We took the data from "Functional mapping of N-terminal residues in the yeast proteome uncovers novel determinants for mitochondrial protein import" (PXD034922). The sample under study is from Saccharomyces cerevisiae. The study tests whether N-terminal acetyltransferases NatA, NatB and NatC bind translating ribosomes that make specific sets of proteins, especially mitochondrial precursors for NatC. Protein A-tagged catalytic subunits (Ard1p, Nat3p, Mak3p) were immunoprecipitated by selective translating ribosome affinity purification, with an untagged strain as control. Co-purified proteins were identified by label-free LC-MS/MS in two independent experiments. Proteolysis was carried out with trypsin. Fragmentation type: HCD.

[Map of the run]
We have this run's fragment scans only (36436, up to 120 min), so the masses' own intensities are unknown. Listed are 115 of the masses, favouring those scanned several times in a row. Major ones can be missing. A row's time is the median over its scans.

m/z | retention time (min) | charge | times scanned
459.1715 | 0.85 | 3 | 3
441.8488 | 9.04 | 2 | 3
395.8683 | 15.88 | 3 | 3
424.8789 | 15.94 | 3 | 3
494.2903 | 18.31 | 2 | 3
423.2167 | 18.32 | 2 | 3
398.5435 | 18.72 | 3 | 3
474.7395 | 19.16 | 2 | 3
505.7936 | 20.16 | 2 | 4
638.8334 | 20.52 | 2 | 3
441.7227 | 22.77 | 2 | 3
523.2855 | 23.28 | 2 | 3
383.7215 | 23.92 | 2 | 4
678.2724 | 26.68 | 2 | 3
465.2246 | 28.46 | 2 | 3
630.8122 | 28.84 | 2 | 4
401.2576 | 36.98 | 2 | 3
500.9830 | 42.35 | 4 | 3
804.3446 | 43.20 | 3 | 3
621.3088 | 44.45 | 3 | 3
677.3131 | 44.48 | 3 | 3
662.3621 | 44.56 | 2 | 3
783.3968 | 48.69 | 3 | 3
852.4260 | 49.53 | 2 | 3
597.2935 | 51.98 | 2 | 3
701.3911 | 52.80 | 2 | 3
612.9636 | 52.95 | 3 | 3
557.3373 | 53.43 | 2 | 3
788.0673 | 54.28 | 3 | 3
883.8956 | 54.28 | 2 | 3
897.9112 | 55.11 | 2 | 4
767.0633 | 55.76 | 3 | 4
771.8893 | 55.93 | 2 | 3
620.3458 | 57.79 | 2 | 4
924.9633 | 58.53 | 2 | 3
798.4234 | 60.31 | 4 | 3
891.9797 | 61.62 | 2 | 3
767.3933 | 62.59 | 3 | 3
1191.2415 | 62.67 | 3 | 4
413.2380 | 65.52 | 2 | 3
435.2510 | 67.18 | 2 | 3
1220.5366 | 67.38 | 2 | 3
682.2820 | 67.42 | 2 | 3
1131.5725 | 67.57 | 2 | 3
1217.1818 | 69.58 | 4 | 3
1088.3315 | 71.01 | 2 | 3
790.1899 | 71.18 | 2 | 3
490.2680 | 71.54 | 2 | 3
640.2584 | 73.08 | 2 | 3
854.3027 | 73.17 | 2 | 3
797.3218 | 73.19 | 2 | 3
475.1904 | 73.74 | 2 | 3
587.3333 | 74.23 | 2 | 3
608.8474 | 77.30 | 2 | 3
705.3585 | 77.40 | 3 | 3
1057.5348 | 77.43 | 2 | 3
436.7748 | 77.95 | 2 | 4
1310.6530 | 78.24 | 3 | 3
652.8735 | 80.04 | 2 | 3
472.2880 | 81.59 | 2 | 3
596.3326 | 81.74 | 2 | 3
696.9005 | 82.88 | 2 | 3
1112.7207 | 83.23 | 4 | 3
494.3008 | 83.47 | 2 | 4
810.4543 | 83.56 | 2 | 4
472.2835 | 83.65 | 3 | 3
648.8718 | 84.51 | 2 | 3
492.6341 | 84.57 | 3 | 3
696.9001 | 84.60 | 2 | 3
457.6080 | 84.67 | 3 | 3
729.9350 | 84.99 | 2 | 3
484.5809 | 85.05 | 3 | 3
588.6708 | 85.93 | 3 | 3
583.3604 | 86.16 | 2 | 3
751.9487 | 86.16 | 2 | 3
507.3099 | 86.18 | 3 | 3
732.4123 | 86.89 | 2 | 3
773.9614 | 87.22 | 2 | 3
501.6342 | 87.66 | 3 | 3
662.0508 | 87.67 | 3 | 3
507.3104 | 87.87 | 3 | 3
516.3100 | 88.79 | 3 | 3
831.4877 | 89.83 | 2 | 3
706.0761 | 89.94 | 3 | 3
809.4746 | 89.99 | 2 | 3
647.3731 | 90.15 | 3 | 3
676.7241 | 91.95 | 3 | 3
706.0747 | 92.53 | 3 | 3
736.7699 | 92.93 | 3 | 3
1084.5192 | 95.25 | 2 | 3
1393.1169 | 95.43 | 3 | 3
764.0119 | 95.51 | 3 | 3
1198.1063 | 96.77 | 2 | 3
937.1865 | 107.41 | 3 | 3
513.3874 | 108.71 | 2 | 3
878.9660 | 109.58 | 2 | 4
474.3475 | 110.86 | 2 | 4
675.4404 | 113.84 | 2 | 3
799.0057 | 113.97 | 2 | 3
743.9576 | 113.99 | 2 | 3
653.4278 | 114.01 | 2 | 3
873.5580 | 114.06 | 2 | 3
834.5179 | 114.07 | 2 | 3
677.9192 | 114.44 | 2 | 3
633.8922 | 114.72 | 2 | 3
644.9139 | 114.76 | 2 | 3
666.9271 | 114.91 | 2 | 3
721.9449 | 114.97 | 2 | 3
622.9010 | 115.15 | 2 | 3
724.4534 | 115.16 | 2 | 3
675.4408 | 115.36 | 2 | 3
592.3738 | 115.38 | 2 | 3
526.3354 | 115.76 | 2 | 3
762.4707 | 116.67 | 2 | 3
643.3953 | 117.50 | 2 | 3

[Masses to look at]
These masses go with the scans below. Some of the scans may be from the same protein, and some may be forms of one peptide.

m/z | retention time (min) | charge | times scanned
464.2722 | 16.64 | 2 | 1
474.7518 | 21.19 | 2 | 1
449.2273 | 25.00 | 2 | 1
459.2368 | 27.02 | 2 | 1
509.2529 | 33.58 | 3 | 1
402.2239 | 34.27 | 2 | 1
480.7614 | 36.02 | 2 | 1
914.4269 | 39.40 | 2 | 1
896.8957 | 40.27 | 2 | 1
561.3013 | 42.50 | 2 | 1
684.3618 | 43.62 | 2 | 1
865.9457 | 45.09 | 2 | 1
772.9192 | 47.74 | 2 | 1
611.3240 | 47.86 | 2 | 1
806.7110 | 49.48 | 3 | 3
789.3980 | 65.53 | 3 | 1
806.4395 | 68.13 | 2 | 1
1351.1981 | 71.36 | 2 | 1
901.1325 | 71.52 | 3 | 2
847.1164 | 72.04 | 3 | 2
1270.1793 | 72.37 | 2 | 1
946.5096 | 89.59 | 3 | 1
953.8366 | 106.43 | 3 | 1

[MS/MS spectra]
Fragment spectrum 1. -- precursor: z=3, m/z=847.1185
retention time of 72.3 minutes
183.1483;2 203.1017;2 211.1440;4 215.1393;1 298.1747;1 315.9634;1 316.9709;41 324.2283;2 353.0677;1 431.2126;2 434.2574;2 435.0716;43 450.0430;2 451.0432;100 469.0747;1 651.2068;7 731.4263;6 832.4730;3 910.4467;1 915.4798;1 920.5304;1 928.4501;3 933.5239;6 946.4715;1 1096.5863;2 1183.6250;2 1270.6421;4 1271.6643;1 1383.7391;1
Peak identities:
434.2574,y4+
731.4263,y7+ +PTV
832.4730,y8+ +T
933.5239,y9+ +T
1096.5863,y10+ +Y
1183.6250,y11+ +S
1270.6421,y12+ +S
1383.7391,y13+ +I
203.1017,b2+ +TT
431.2126,b4+ +ID
946.4715,b9+
298.1747,b3-H2O+
928.4501,b9-H2O+
ID: TTIDIDTSVPIISSYTTPTVSLSK
Chance of being right: 90%
Source protein: BEM1-interacting protein 2 (BOI2, P39969)

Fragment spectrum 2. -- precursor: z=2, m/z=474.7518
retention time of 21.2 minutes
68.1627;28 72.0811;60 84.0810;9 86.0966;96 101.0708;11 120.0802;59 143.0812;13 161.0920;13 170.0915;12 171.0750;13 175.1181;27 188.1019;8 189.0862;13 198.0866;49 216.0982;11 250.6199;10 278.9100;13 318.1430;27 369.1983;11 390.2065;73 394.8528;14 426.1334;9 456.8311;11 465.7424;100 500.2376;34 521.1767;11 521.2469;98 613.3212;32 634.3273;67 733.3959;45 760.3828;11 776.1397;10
Peak identities:
175.1181,y1+ +R
390.2065,y3+ +TN
521.2469,y4+ +M
634.3273,y5+ +L
733.3959,y6+ +V
216.0982,b2+ +QS
198.0866,b2-H2O+
101.0708,a1+
188.1019,a2+
465.7424,precursor-H2O++
72.0811,imm V
86.0966,imm L/I
ID: QSVLMTNR
Chance of being right: 99%
Source protein: General negative regulator of transcription subunit 5 (NOT5, Q12514)

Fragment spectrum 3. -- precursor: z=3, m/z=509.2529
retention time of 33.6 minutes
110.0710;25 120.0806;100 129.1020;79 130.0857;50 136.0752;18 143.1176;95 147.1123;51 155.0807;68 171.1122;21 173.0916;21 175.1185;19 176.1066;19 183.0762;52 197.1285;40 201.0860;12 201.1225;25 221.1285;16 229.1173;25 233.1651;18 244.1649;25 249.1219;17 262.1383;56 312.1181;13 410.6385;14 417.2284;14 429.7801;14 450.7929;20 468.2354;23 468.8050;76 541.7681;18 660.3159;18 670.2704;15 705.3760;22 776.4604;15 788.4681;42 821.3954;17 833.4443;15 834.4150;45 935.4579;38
Peak identities:
147.1123,y1+ +K
262.1383,y2+ +D
705.3760,y6+
834.4150,y7+ +E
935.4579,y8+ +T
468.2354,y8++
541.7681,y9++ +F
201.0860,b2+ +EA
129.1020,y1-H2O+
130.0857,y1-NH3+
183.0762,b2-H2O+
312.1181,b3-H2O+
173.0916,a2+
120.0806,imm F
ID: EAEIFTETVKDDK via the M+1 peak
Chance of being right: 99%
Source protein: BEM1-interacting protein 2 (BOI2, P39969)

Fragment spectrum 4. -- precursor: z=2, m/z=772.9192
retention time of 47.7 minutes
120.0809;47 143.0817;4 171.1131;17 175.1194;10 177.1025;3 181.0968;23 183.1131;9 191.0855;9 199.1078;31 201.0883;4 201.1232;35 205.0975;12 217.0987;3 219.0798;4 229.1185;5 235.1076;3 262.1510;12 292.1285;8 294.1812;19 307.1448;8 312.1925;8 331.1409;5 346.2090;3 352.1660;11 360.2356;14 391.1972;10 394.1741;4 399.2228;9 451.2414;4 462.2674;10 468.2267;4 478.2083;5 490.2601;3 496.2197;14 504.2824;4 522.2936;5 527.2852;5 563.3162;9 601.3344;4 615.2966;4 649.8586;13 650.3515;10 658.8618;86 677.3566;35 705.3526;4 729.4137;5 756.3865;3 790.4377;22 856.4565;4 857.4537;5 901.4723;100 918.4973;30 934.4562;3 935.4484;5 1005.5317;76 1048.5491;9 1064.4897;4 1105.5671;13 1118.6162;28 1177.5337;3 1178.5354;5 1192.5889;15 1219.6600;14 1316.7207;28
Peak identities:
175.1194,y1+ +R
262.1510,y2+ +S
462.2674,y4+ +TV
563.3162,y5+ +T
677.3566,y6+ +N
790.4377,y7+ +L
918.4973,y8+ +Q
1005.5317,y9+ +S
1118.6162,y10+ +L
1219.6600,y11+ +T
1316.7207,y12+ +P
658.8618,y12++
229.1185,b2+ +EV
901.4723,y8-NH3+
451.2414,y8-NH3++
601.3344,y11-H2O++
649.8586,y12-H2O++
650.3515,y12-NH3++
522.2936,b5-H2O+
201.1232,a2+
171.1131,PT-CO internal
181.0968,PT-H2O internal
199.1078,PT internal
294.1812,PTL-H2O internal
312.1925,PTL internal
399.2228,PTLS internal
527.2852,PTLSQ internal
ID: EVPTLSQLNTTVSR
Chance of being right: 99%
Source protein: BEM1-interacting protein 2 (BOI2, P39969)

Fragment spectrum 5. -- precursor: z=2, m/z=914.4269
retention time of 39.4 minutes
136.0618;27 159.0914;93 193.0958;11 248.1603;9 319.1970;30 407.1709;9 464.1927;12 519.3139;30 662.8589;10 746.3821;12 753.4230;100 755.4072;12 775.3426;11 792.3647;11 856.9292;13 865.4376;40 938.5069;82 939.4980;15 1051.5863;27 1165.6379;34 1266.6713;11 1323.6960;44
Peak identities: none
ID: unidentified

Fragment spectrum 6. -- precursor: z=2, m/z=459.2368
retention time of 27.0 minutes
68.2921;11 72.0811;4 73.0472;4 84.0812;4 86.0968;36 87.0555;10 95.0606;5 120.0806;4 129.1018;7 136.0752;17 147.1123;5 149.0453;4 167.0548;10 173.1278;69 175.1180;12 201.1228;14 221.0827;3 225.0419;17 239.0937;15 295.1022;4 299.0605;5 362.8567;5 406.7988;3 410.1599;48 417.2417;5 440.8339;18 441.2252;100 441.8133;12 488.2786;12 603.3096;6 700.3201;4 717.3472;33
Peak identities:
175.1180,y1+ +R
417.2417,y3+ +LE
488.2786,y4+ +A
603.3096,y5+ +D
717.3472,y6+ +N
201.1228,b2+ +SL
700.3201,y6-NH3+
173.1278,a2+
86.0968,imm L/I
87.0555,imm N
ID: SLNDALER
Chance of being right: 99%
Source protein: tRNA (adenine(58)-N(1))-methyltransferase catalytic subunit TRM61 (GCD14, P46959)

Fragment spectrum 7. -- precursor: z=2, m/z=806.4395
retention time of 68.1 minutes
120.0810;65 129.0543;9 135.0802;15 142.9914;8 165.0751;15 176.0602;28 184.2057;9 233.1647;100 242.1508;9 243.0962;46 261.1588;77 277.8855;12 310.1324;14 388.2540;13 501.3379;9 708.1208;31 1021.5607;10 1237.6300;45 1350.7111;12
Peak identities:
388.2540,y3+ +LQK
501.3379,y4+ +L
1021.5607,y8+
1237.6300,y10+ +SE
1350.7111,y11+ +I
261.1588,b2+ +FL
233.1647,a2+
242.1508,LQ internal
120.0810,imm F
ID: FLISEEDYLLLQK via the M+1 peak
Chance of being right: 90%
Source protein: F-actin capping regulator BSP1 (BSP1, Q06604)

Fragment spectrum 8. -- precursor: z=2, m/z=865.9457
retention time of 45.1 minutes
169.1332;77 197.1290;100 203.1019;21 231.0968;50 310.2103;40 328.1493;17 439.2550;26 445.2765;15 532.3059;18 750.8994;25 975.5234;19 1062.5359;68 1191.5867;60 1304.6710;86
Peak identities:
445.2765,y4+
532.3059,y5+ +S
975.5234,y9+
1062.5359,y10+ +S
1191.5867,y11+ +E
1304.6710,y12+ +L
750.8994,y14++ +PV
231.0968,b2+ +TE
328.1493,b3+ +P
203.1019,a2+
169.1332,PV-CO internal
197.1290,PV internal
310.2103,PVL internal
439.2550,EPVL internal
ID: TEPVLESSNELSINAK
Chance of being right: 99%
Source protein: F-actin capping regulator BSP1 (BSP1, Q06604)

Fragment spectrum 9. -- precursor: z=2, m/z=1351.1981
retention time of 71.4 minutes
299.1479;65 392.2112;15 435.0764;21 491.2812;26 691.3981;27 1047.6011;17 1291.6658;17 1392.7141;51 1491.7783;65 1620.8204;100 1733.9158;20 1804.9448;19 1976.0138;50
Peak identities:
392.2112,y4+
491.2812,y5+ +V
691.3981,y7+ +TV
1047.6011,y11+
1291.6658,y13+ +ED
1392.7141,y14+ +T
1491.7783,y15+ +V
1620.8204,y16+ +E
1733.9158,y17+ +I
1804.9448,y18+ +A
1976.0138,y20+ +GN
ID: VDGAVGNLGNAIEVTEDGSIVTVVSSAK
Chance of being right: 90%
Source protein: Large ribosomal subunit protein eL22B (RPL22B, P56628)

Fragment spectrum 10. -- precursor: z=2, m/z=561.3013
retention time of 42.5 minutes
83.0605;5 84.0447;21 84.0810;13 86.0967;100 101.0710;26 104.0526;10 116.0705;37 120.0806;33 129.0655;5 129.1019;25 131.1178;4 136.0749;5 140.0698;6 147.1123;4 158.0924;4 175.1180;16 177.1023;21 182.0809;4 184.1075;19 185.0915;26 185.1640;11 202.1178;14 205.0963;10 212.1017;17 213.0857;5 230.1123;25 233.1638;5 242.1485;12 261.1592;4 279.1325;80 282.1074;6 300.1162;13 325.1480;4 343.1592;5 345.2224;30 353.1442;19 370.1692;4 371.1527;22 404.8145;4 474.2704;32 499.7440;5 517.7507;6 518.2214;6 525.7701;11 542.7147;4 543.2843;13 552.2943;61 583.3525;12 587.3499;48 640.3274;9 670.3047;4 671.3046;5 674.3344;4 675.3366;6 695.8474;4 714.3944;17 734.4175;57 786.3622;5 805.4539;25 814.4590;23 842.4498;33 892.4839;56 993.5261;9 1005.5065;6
Peak identities:
175.1180,y1+ +R
345.2224,y3+ +GL
474.2704,y4+ +E
587.3499,y5+ +I
734.4175,y6+ +F
805.4539,y7+ +A
892.4839,y8+ +S
993.5261,y9+ +T
230.1123,b2+ +QT
158.0924,y1-NH3+
212.1017,b2-H2O+
213.0857,b2-NH3+
300.1162,b3-NH3+
370.1692,b4-H2O+
371.1527,b4-NH3+
518.2214,b5-NH3+
101.0710,a1+
202.1178,a2+
552.2943,precursor-H2O++
233.1638,FI-CO internal
261.1592,FI internal
84.0447,imm E-H2O
86.0967,imm L/I
120.0806,imm F
ID: QTSAFIEGLR
Chance of being right: 99%
Source protein: BEM1-interacting protein 2 (BOI2, P39969)

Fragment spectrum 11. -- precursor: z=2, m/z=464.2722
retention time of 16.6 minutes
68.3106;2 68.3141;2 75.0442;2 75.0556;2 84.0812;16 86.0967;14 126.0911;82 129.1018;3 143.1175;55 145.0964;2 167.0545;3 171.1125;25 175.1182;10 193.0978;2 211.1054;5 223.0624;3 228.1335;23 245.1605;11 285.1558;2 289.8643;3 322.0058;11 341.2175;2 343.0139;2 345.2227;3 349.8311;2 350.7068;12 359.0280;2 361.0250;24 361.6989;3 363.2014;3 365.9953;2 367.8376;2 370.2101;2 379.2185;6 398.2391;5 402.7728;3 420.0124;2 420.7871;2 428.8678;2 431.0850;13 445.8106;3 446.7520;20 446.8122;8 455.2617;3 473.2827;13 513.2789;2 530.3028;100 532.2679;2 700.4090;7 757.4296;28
Peak identities: none
ID: no reliable match

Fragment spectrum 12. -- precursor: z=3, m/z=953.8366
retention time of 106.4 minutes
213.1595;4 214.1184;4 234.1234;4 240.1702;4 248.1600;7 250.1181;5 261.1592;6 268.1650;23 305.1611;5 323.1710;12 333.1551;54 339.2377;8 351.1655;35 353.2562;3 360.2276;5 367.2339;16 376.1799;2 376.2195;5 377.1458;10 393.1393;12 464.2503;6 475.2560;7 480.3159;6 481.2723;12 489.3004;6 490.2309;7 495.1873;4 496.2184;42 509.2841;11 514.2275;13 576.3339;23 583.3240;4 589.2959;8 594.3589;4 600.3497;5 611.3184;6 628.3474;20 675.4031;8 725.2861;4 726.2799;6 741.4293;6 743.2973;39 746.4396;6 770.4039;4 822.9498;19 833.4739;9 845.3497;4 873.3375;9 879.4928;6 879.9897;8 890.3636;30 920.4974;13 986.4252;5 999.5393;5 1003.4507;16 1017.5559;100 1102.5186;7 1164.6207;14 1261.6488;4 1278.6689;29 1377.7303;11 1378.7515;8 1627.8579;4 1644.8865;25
Peak identities: none
ID: no peptide assigned

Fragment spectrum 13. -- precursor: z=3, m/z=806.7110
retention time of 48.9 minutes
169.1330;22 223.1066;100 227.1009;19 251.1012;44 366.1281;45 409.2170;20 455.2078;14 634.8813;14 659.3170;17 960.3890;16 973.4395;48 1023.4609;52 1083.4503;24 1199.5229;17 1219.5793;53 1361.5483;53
Peak identities:
1023.4609,y8+
1219.5793,y10+ +PV
973.4395,b8+
1199.5229,b10+ +PE
ID: KLQNNEMDPEPVEEFQDDIK
Chance of being right: 60%
Source protein: General negative regulator of transcription subunit 5 (NOT5, Q12514), if the peptide is right

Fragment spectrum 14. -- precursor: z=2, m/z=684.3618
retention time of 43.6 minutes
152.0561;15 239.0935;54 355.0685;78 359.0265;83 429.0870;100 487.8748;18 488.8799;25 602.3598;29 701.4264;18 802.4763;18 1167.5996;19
Peak identities:
602.3598,y6+
701.4264,y7+ +V
802.4763,y8+ +T
1167.5996,y11+ +DSY
ID: ISDSYTVATVVGR
Chance of being right: 90%
Source protein: Cleavage factor two protein 2 (CFT2, Q12102)

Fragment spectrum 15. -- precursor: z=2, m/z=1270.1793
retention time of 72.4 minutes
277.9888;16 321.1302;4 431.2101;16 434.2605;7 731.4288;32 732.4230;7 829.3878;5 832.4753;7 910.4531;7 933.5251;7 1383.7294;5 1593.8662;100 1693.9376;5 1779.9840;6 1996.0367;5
The same neutral mass as scan 1, in a different charge state and at about the same time. Recurring here: that scan's b4+, y4+, y7+, y8+, y9+ and y13+.
Peak identities:
434.2605,y4+
731.4288,y7+ +PTV
832.4753,y8+ +T
933.5251,y9+ +T
1383.7294,y13+
1593.8662,y15+ +PI
1779.9840,y17+ +SV
1996.0367,y19+ +DT
431.2101,b4+
829.3878,b8-H2O+
ID: TTIDIDTSVPIISSYTTPTVSLSK
Chance of being right: 90%
Source protein: BEM1-interacting protein 2 (BOI2, P39969)

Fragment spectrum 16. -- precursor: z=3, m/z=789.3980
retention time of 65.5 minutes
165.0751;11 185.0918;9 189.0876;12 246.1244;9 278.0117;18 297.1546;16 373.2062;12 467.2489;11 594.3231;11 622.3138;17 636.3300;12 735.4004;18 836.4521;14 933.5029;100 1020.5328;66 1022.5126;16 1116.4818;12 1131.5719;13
Peak identities:
622.3138,y6+
735.4004,y7+ +L
836.4521,y8+ +T
933.5029,y9+ +P
467.2489,y9++
1020.5328,y10+ +S
189.0876,b2+ +TS
1131.5719,y11-NH3+
185.0918,SP internal
297.1546,PAQ internal
594.3231,PSPAQL internal
ID: TSPSPAQLYSWQSPTLSFSGPK
Chance of being right: 90%
Source protein: BEM1-interacting protein 2 (BOI2, P39969)

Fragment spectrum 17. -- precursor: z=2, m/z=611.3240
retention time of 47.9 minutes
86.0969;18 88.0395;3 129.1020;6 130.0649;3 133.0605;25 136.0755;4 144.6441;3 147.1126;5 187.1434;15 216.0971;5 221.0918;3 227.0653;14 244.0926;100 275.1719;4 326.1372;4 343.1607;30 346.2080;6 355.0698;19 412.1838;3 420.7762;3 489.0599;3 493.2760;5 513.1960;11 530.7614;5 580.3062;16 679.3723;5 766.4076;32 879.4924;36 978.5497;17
Peak identities:
147.1126,y1+ +K
275.1719,y2+ +Q
346.2080,y3+ +A
493.2760,y4+ +F
580.3062,y5+ +S
679.3723,y6+ +V
766.4076,y7+ +S
879.4924,y8+ +L
244.0926,b2+ +DQ
343.1607,b3+ +V
129.1020,y1-H2O+
227.0653,b2-NH3+
326.1372,b3-NH3+
88.0395,a1+
216.0971,a2+
86.0969,imm L/I
ID: DQVLSVSFAQK
Chance of being right: 90%
Source protein: Uncharacterized RNA-binding protein YGR250C (YGR250C, P53316)

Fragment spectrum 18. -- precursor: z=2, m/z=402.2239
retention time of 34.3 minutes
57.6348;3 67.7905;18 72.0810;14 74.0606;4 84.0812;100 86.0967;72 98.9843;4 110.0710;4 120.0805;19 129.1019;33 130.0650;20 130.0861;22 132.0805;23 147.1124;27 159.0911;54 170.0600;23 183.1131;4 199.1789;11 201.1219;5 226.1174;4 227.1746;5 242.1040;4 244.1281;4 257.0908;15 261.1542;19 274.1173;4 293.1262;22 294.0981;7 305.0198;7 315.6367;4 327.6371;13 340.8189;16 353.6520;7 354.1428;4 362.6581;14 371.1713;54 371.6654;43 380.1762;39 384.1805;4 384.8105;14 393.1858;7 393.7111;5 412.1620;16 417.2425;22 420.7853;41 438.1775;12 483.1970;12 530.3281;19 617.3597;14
Peak identities:
147.1124,y1+ +K
261.1542,y2+ +N
417.2425,y4+ +GV
530.3281,y5+ +I
617.3597,y6+ +S
274.1173,b2+ +WS
129.1019,y1-H2O+
130.0861,y1-NH3+
244.1281,y2-NH3+
393.7111,precursor-NH3++
72.0810,imm V
84.0812,imm K-NH3
86.0967,imm L/I
159.0911,imm W
ID: WSIGVNK
Chance of being right: 99%
Source protein: Uncharacterized RNA-binding protein YGR250C (YGR250C, P53316)

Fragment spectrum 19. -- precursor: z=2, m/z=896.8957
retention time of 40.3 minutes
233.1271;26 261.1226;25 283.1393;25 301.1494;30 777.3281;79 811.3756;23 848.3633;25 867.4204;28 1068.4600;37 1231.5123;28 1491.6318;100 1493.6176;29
Peak identities:
777.3281,y7+
848.3633,y8+ +A
1068.4600,y10+ +GY
1231.5123,y11+ +Y
1491.6318,y13+ +PY
301.1494,b3+ +NSV
283.1393,b3-H2O+
233.1271,PY-CO internal
261.1226,PY internal
ID: NSVPYYGYAPESSSDR via the M+1 peak
Chance of being right: 90%
Source protein: BEM1-interacting protein 2 (BOI2, P39969)

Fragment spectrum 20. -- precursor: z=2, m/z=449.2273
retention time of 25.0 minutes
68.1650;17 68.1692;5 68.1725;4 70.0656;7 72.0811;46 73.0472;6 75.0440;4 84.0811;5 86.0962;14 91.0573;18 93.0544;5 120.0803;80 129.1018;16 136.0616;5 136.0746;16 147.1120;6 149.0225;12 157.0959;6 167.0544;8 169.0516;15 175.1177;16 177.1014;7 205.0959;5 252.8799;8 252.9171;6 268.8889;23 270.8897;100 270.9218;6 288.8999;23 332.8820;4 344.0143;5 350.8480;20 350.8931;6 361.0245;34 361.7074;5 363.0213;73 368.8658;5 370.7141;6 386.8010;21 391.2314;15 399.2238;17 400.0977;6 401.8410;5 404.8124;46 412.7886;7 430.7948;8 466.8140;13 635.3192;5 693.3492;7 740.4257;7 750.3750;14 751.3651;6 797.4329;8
Peak identities:
147.1120,y1+ +K
391.2314,y3+ +PF
693.3492,y6+ +SSQ
750.3750,y7+ +G
205.0959,b2+ +FG
129.1018,y1-H2O+
177.1014,a2+
70.0656,imm P
84.0811,imm K-NH3
120.0803,imm F
ID: FGSSQPFK
Chance of being right: 95%
Source protein: Cleavage factor two protein 2 (CFT2, Q12102)

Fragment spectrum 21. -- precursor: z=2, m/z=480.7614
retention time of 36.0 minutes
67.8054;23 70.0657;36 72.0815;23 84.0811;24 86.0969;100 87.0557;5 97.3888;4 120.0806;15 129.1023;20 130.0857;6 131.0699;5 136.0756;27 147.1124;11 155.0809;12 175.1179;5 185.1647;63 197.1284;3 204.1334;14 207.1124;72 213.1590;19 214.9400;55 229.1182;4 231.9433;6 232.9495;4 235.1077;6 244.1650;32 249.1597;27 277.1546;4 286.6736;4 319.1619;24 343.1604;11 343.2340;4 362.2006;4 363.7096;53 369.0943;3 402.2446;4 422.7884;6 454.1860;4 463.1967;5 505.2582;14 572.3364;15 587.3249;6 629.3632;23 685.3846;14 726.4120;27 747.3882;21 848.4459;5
Peak identities:
147.1124,y1+ +K
362.2006,y4+ +GSA
572.3364,y6+ +PL
286.6736,y6++
629.3632,y7+ +G
726.4120,y8+ +P
363.7096,y8++
235.1077,b2+ +SF
129.1023,y1-H2O+
130.0857,y1-NH3+
207.1124,a2+
155.0809,PG internal
70.0657,imm P
84.0811,imm K-NH3
86.0969,imm L/I
120.0806,imm F
ID: SFPGPLGSAK
Chance of being right: 99%
Source protein: COPII coat assembly protein SEC16 (SEC16, P48415)

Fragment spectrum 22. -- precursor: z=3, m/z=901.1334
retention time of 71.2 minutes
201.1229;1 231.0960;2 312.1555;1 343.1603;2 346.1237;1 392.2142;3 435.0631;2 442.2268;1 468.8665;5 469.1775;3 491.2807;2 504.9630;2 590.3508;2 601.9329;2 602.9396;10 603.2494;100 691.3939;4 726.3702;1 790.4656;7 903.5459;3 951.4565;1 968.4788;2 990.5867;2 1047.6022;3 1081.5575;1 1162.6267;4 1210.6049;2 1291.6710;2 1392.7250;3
The same neutral mass as scan 9, at another charge and at about the same time. The peaks in common include scan 9's y4+, y5+, y7+, y11+, y13+ and y14+.
Peak identities:
392.2142,y4+
491.2807,y5+ +V
590.3508,y6+ +V
691.3939,y7+ +T
790.4656,y8+ +V
903.5459,y9+ +I
990.5867,y10+ +S
1047.6022,y11+ +G
1162.6267,y12+ +D
1291.6710,y13+ +E
1392.7250,y14+ +T
343.1603,b4+
442.2268,b5+ +V
726.3702,b8+ +GNL
968.4788,b11+ +GNA
1081.5575,b12+ +I
1210.6049,b13+ +E
201.1229,y2-NH3+
951.4565,b11-NH3+
346.1237,TED internal
ID: VDGAVGNLGNAIEVTEDGSIVTVVSSAK
Chance of being right: 99%
Source protein: Large ribosomal subunit protein eL22B (RPL22B, P56628)

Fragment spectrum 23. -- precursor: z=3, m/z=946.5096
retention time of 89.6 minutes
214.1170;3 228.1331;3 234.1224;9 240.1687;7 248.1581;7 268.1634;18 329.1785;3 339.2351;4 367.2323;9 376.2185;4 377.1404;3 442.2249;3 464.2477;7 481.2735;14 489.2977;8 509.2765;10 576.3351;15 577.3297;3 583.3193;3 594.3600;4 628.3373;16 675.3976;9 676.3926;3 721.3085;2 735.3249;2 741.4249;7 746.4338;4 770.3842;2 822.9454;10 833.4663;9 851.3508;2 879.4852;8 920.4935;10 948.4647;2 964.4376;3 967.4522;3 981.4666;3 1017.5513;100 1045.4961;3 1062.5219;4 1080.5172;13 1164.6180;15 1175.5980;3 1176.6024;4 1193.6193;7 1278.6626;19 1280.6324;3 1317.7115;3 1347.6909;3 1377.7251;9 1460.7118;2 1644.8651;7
Peak identities:
248.1581,y2+ +TK
376.2185,y3+ +Q
489.2977,y4+ +L
576.3351,y5+ +S
675.3976,y6+ +V
746.4338,y7+ +A
833.4663,y8+ +S
920.4935,y9+ +S
1017.5513,y10+ +P
509.2765,y10++
1164.6180,y11+ +F
1278.6626,y12+ +N
1377.7251,y13+ +V
1644.8651,y16+ +PGL
822.9454,y16++
879.4852,y17++ +L
228.1331,b3+ +GGL
329.1785,b4+ +T
721.3085,b7+ +YND
981.4666,b9+ +FL
1080.5172,b10+ +V
1193.6193,b11+ +L
1347.6909,b13+ +PG
851.3508,b8-NH3+
964.4376,b9-NH3+
1062.5219,b10-H2O+
1175.5980,b11-H2O+
1176.6024,b11-NH3+
214.1170,VN internal
268.1634,LPG internal
367.2323,VLPG internal
377.1404,NDF internal
442.2249,PSSAV internal
481.2735,PGLVN internal
628.3373,PGLVNF internal
ID: GGLTYNDFLVLPGLVNFPSSAVSLQTK
Chance of being right: 99%
Source protein: Inosine-5'-monophosphate dehydrogenase 4 (IMD4, P50094)

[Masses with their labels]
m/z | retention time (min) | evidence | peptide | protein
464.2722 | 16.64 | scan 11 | not assigned | -
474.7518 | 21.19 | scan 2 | QSVLMTNR | NOT5
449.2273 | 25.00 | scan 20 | FGSSQPFK | CFT2
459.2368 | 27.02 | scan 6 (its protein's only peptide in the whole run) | SLNDALER | GCD14 (rests on one peptide)
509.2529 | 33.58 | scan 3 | EAEIFTETVKDDK via the M+1 peak | BOI2
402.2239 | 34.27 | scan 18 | WSIGVNK | YGR250C
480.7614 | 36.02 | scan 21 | SFPGPLGSAK | SEC16
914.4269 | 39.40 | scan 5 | not assigned | -
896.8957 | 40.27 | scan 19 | NSVPYYGYAPESSSDR via the M+1 peak | BOI2
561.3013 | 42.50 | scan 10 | QTSAFIEGLR | BOI2
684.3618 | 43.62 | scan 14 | ISDSYTVATVVGR | CFT2
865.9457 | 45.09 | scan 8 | TEPVLESSNELSINAK | BSP1
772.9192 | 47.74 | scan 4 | EVPTLSQLNTTVSR | BOI2
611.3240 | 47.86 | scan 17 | DQVLSVSFAQK | YGR250C
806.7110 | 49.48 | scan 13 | KLQNNEMDPEPVEEFQDDIK (uncertain) | NOT5, if the peptide is right
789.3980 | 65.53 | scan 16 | TSPSPAQLYSWQSPTLSFSGPK | BOI2
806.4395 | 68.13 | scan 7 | FLISEEDYLLLQK via the M+1 peak | BSP1
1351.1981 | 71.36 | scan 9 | VDGAVGNLGNAIEVTEDGSIVTVVSSAK | RPL22B
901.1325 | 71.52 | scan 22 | VDGAVGNLGNAIEVTEDGSIVTVVSSAK | RPL22B
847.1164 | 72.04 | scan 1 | TTIDIDTSVPIISSYTTPTVSLSK | BOI2
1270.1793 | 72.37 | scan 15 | TTIDIDTSVPIISSYTTPTVSLSK | BOI2
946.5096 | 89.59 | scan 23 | GGLTYNDFLVLPGLVNFPSSAVSLQTK | IMD4
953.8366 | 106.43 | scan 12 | not assigned | -

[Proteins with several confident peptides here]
- Scans 1, 3, 4, 10, 15, 16 and 19: 6 peptides of BEM1-interacting protein 2 (BOI2, P39969). These scans cover residues 6-19, 465-486, 545-560, 705-717, 749-758 and 885-908 of its 1040 residues.
- Scans 7 and 8: 2 peptides of F-actin capping regulator BSP1 (BSP1, Q06604). These scans cover residues 112-124 and 496-511 of its 576 residues.
- Scans 14 and 20: 2 peptides of Cleavage factor two protein 2 (CFT2, Q12102). These scans cover residues 217-224 and 740-752 of its 859 residues.
- Scans 17 and 18: 2 peptides of Uncharacterized RNA-binding protein YGR250C (YGR250C, P53316). These scans cover residues 182-188 and 628-638 of its 781 residues.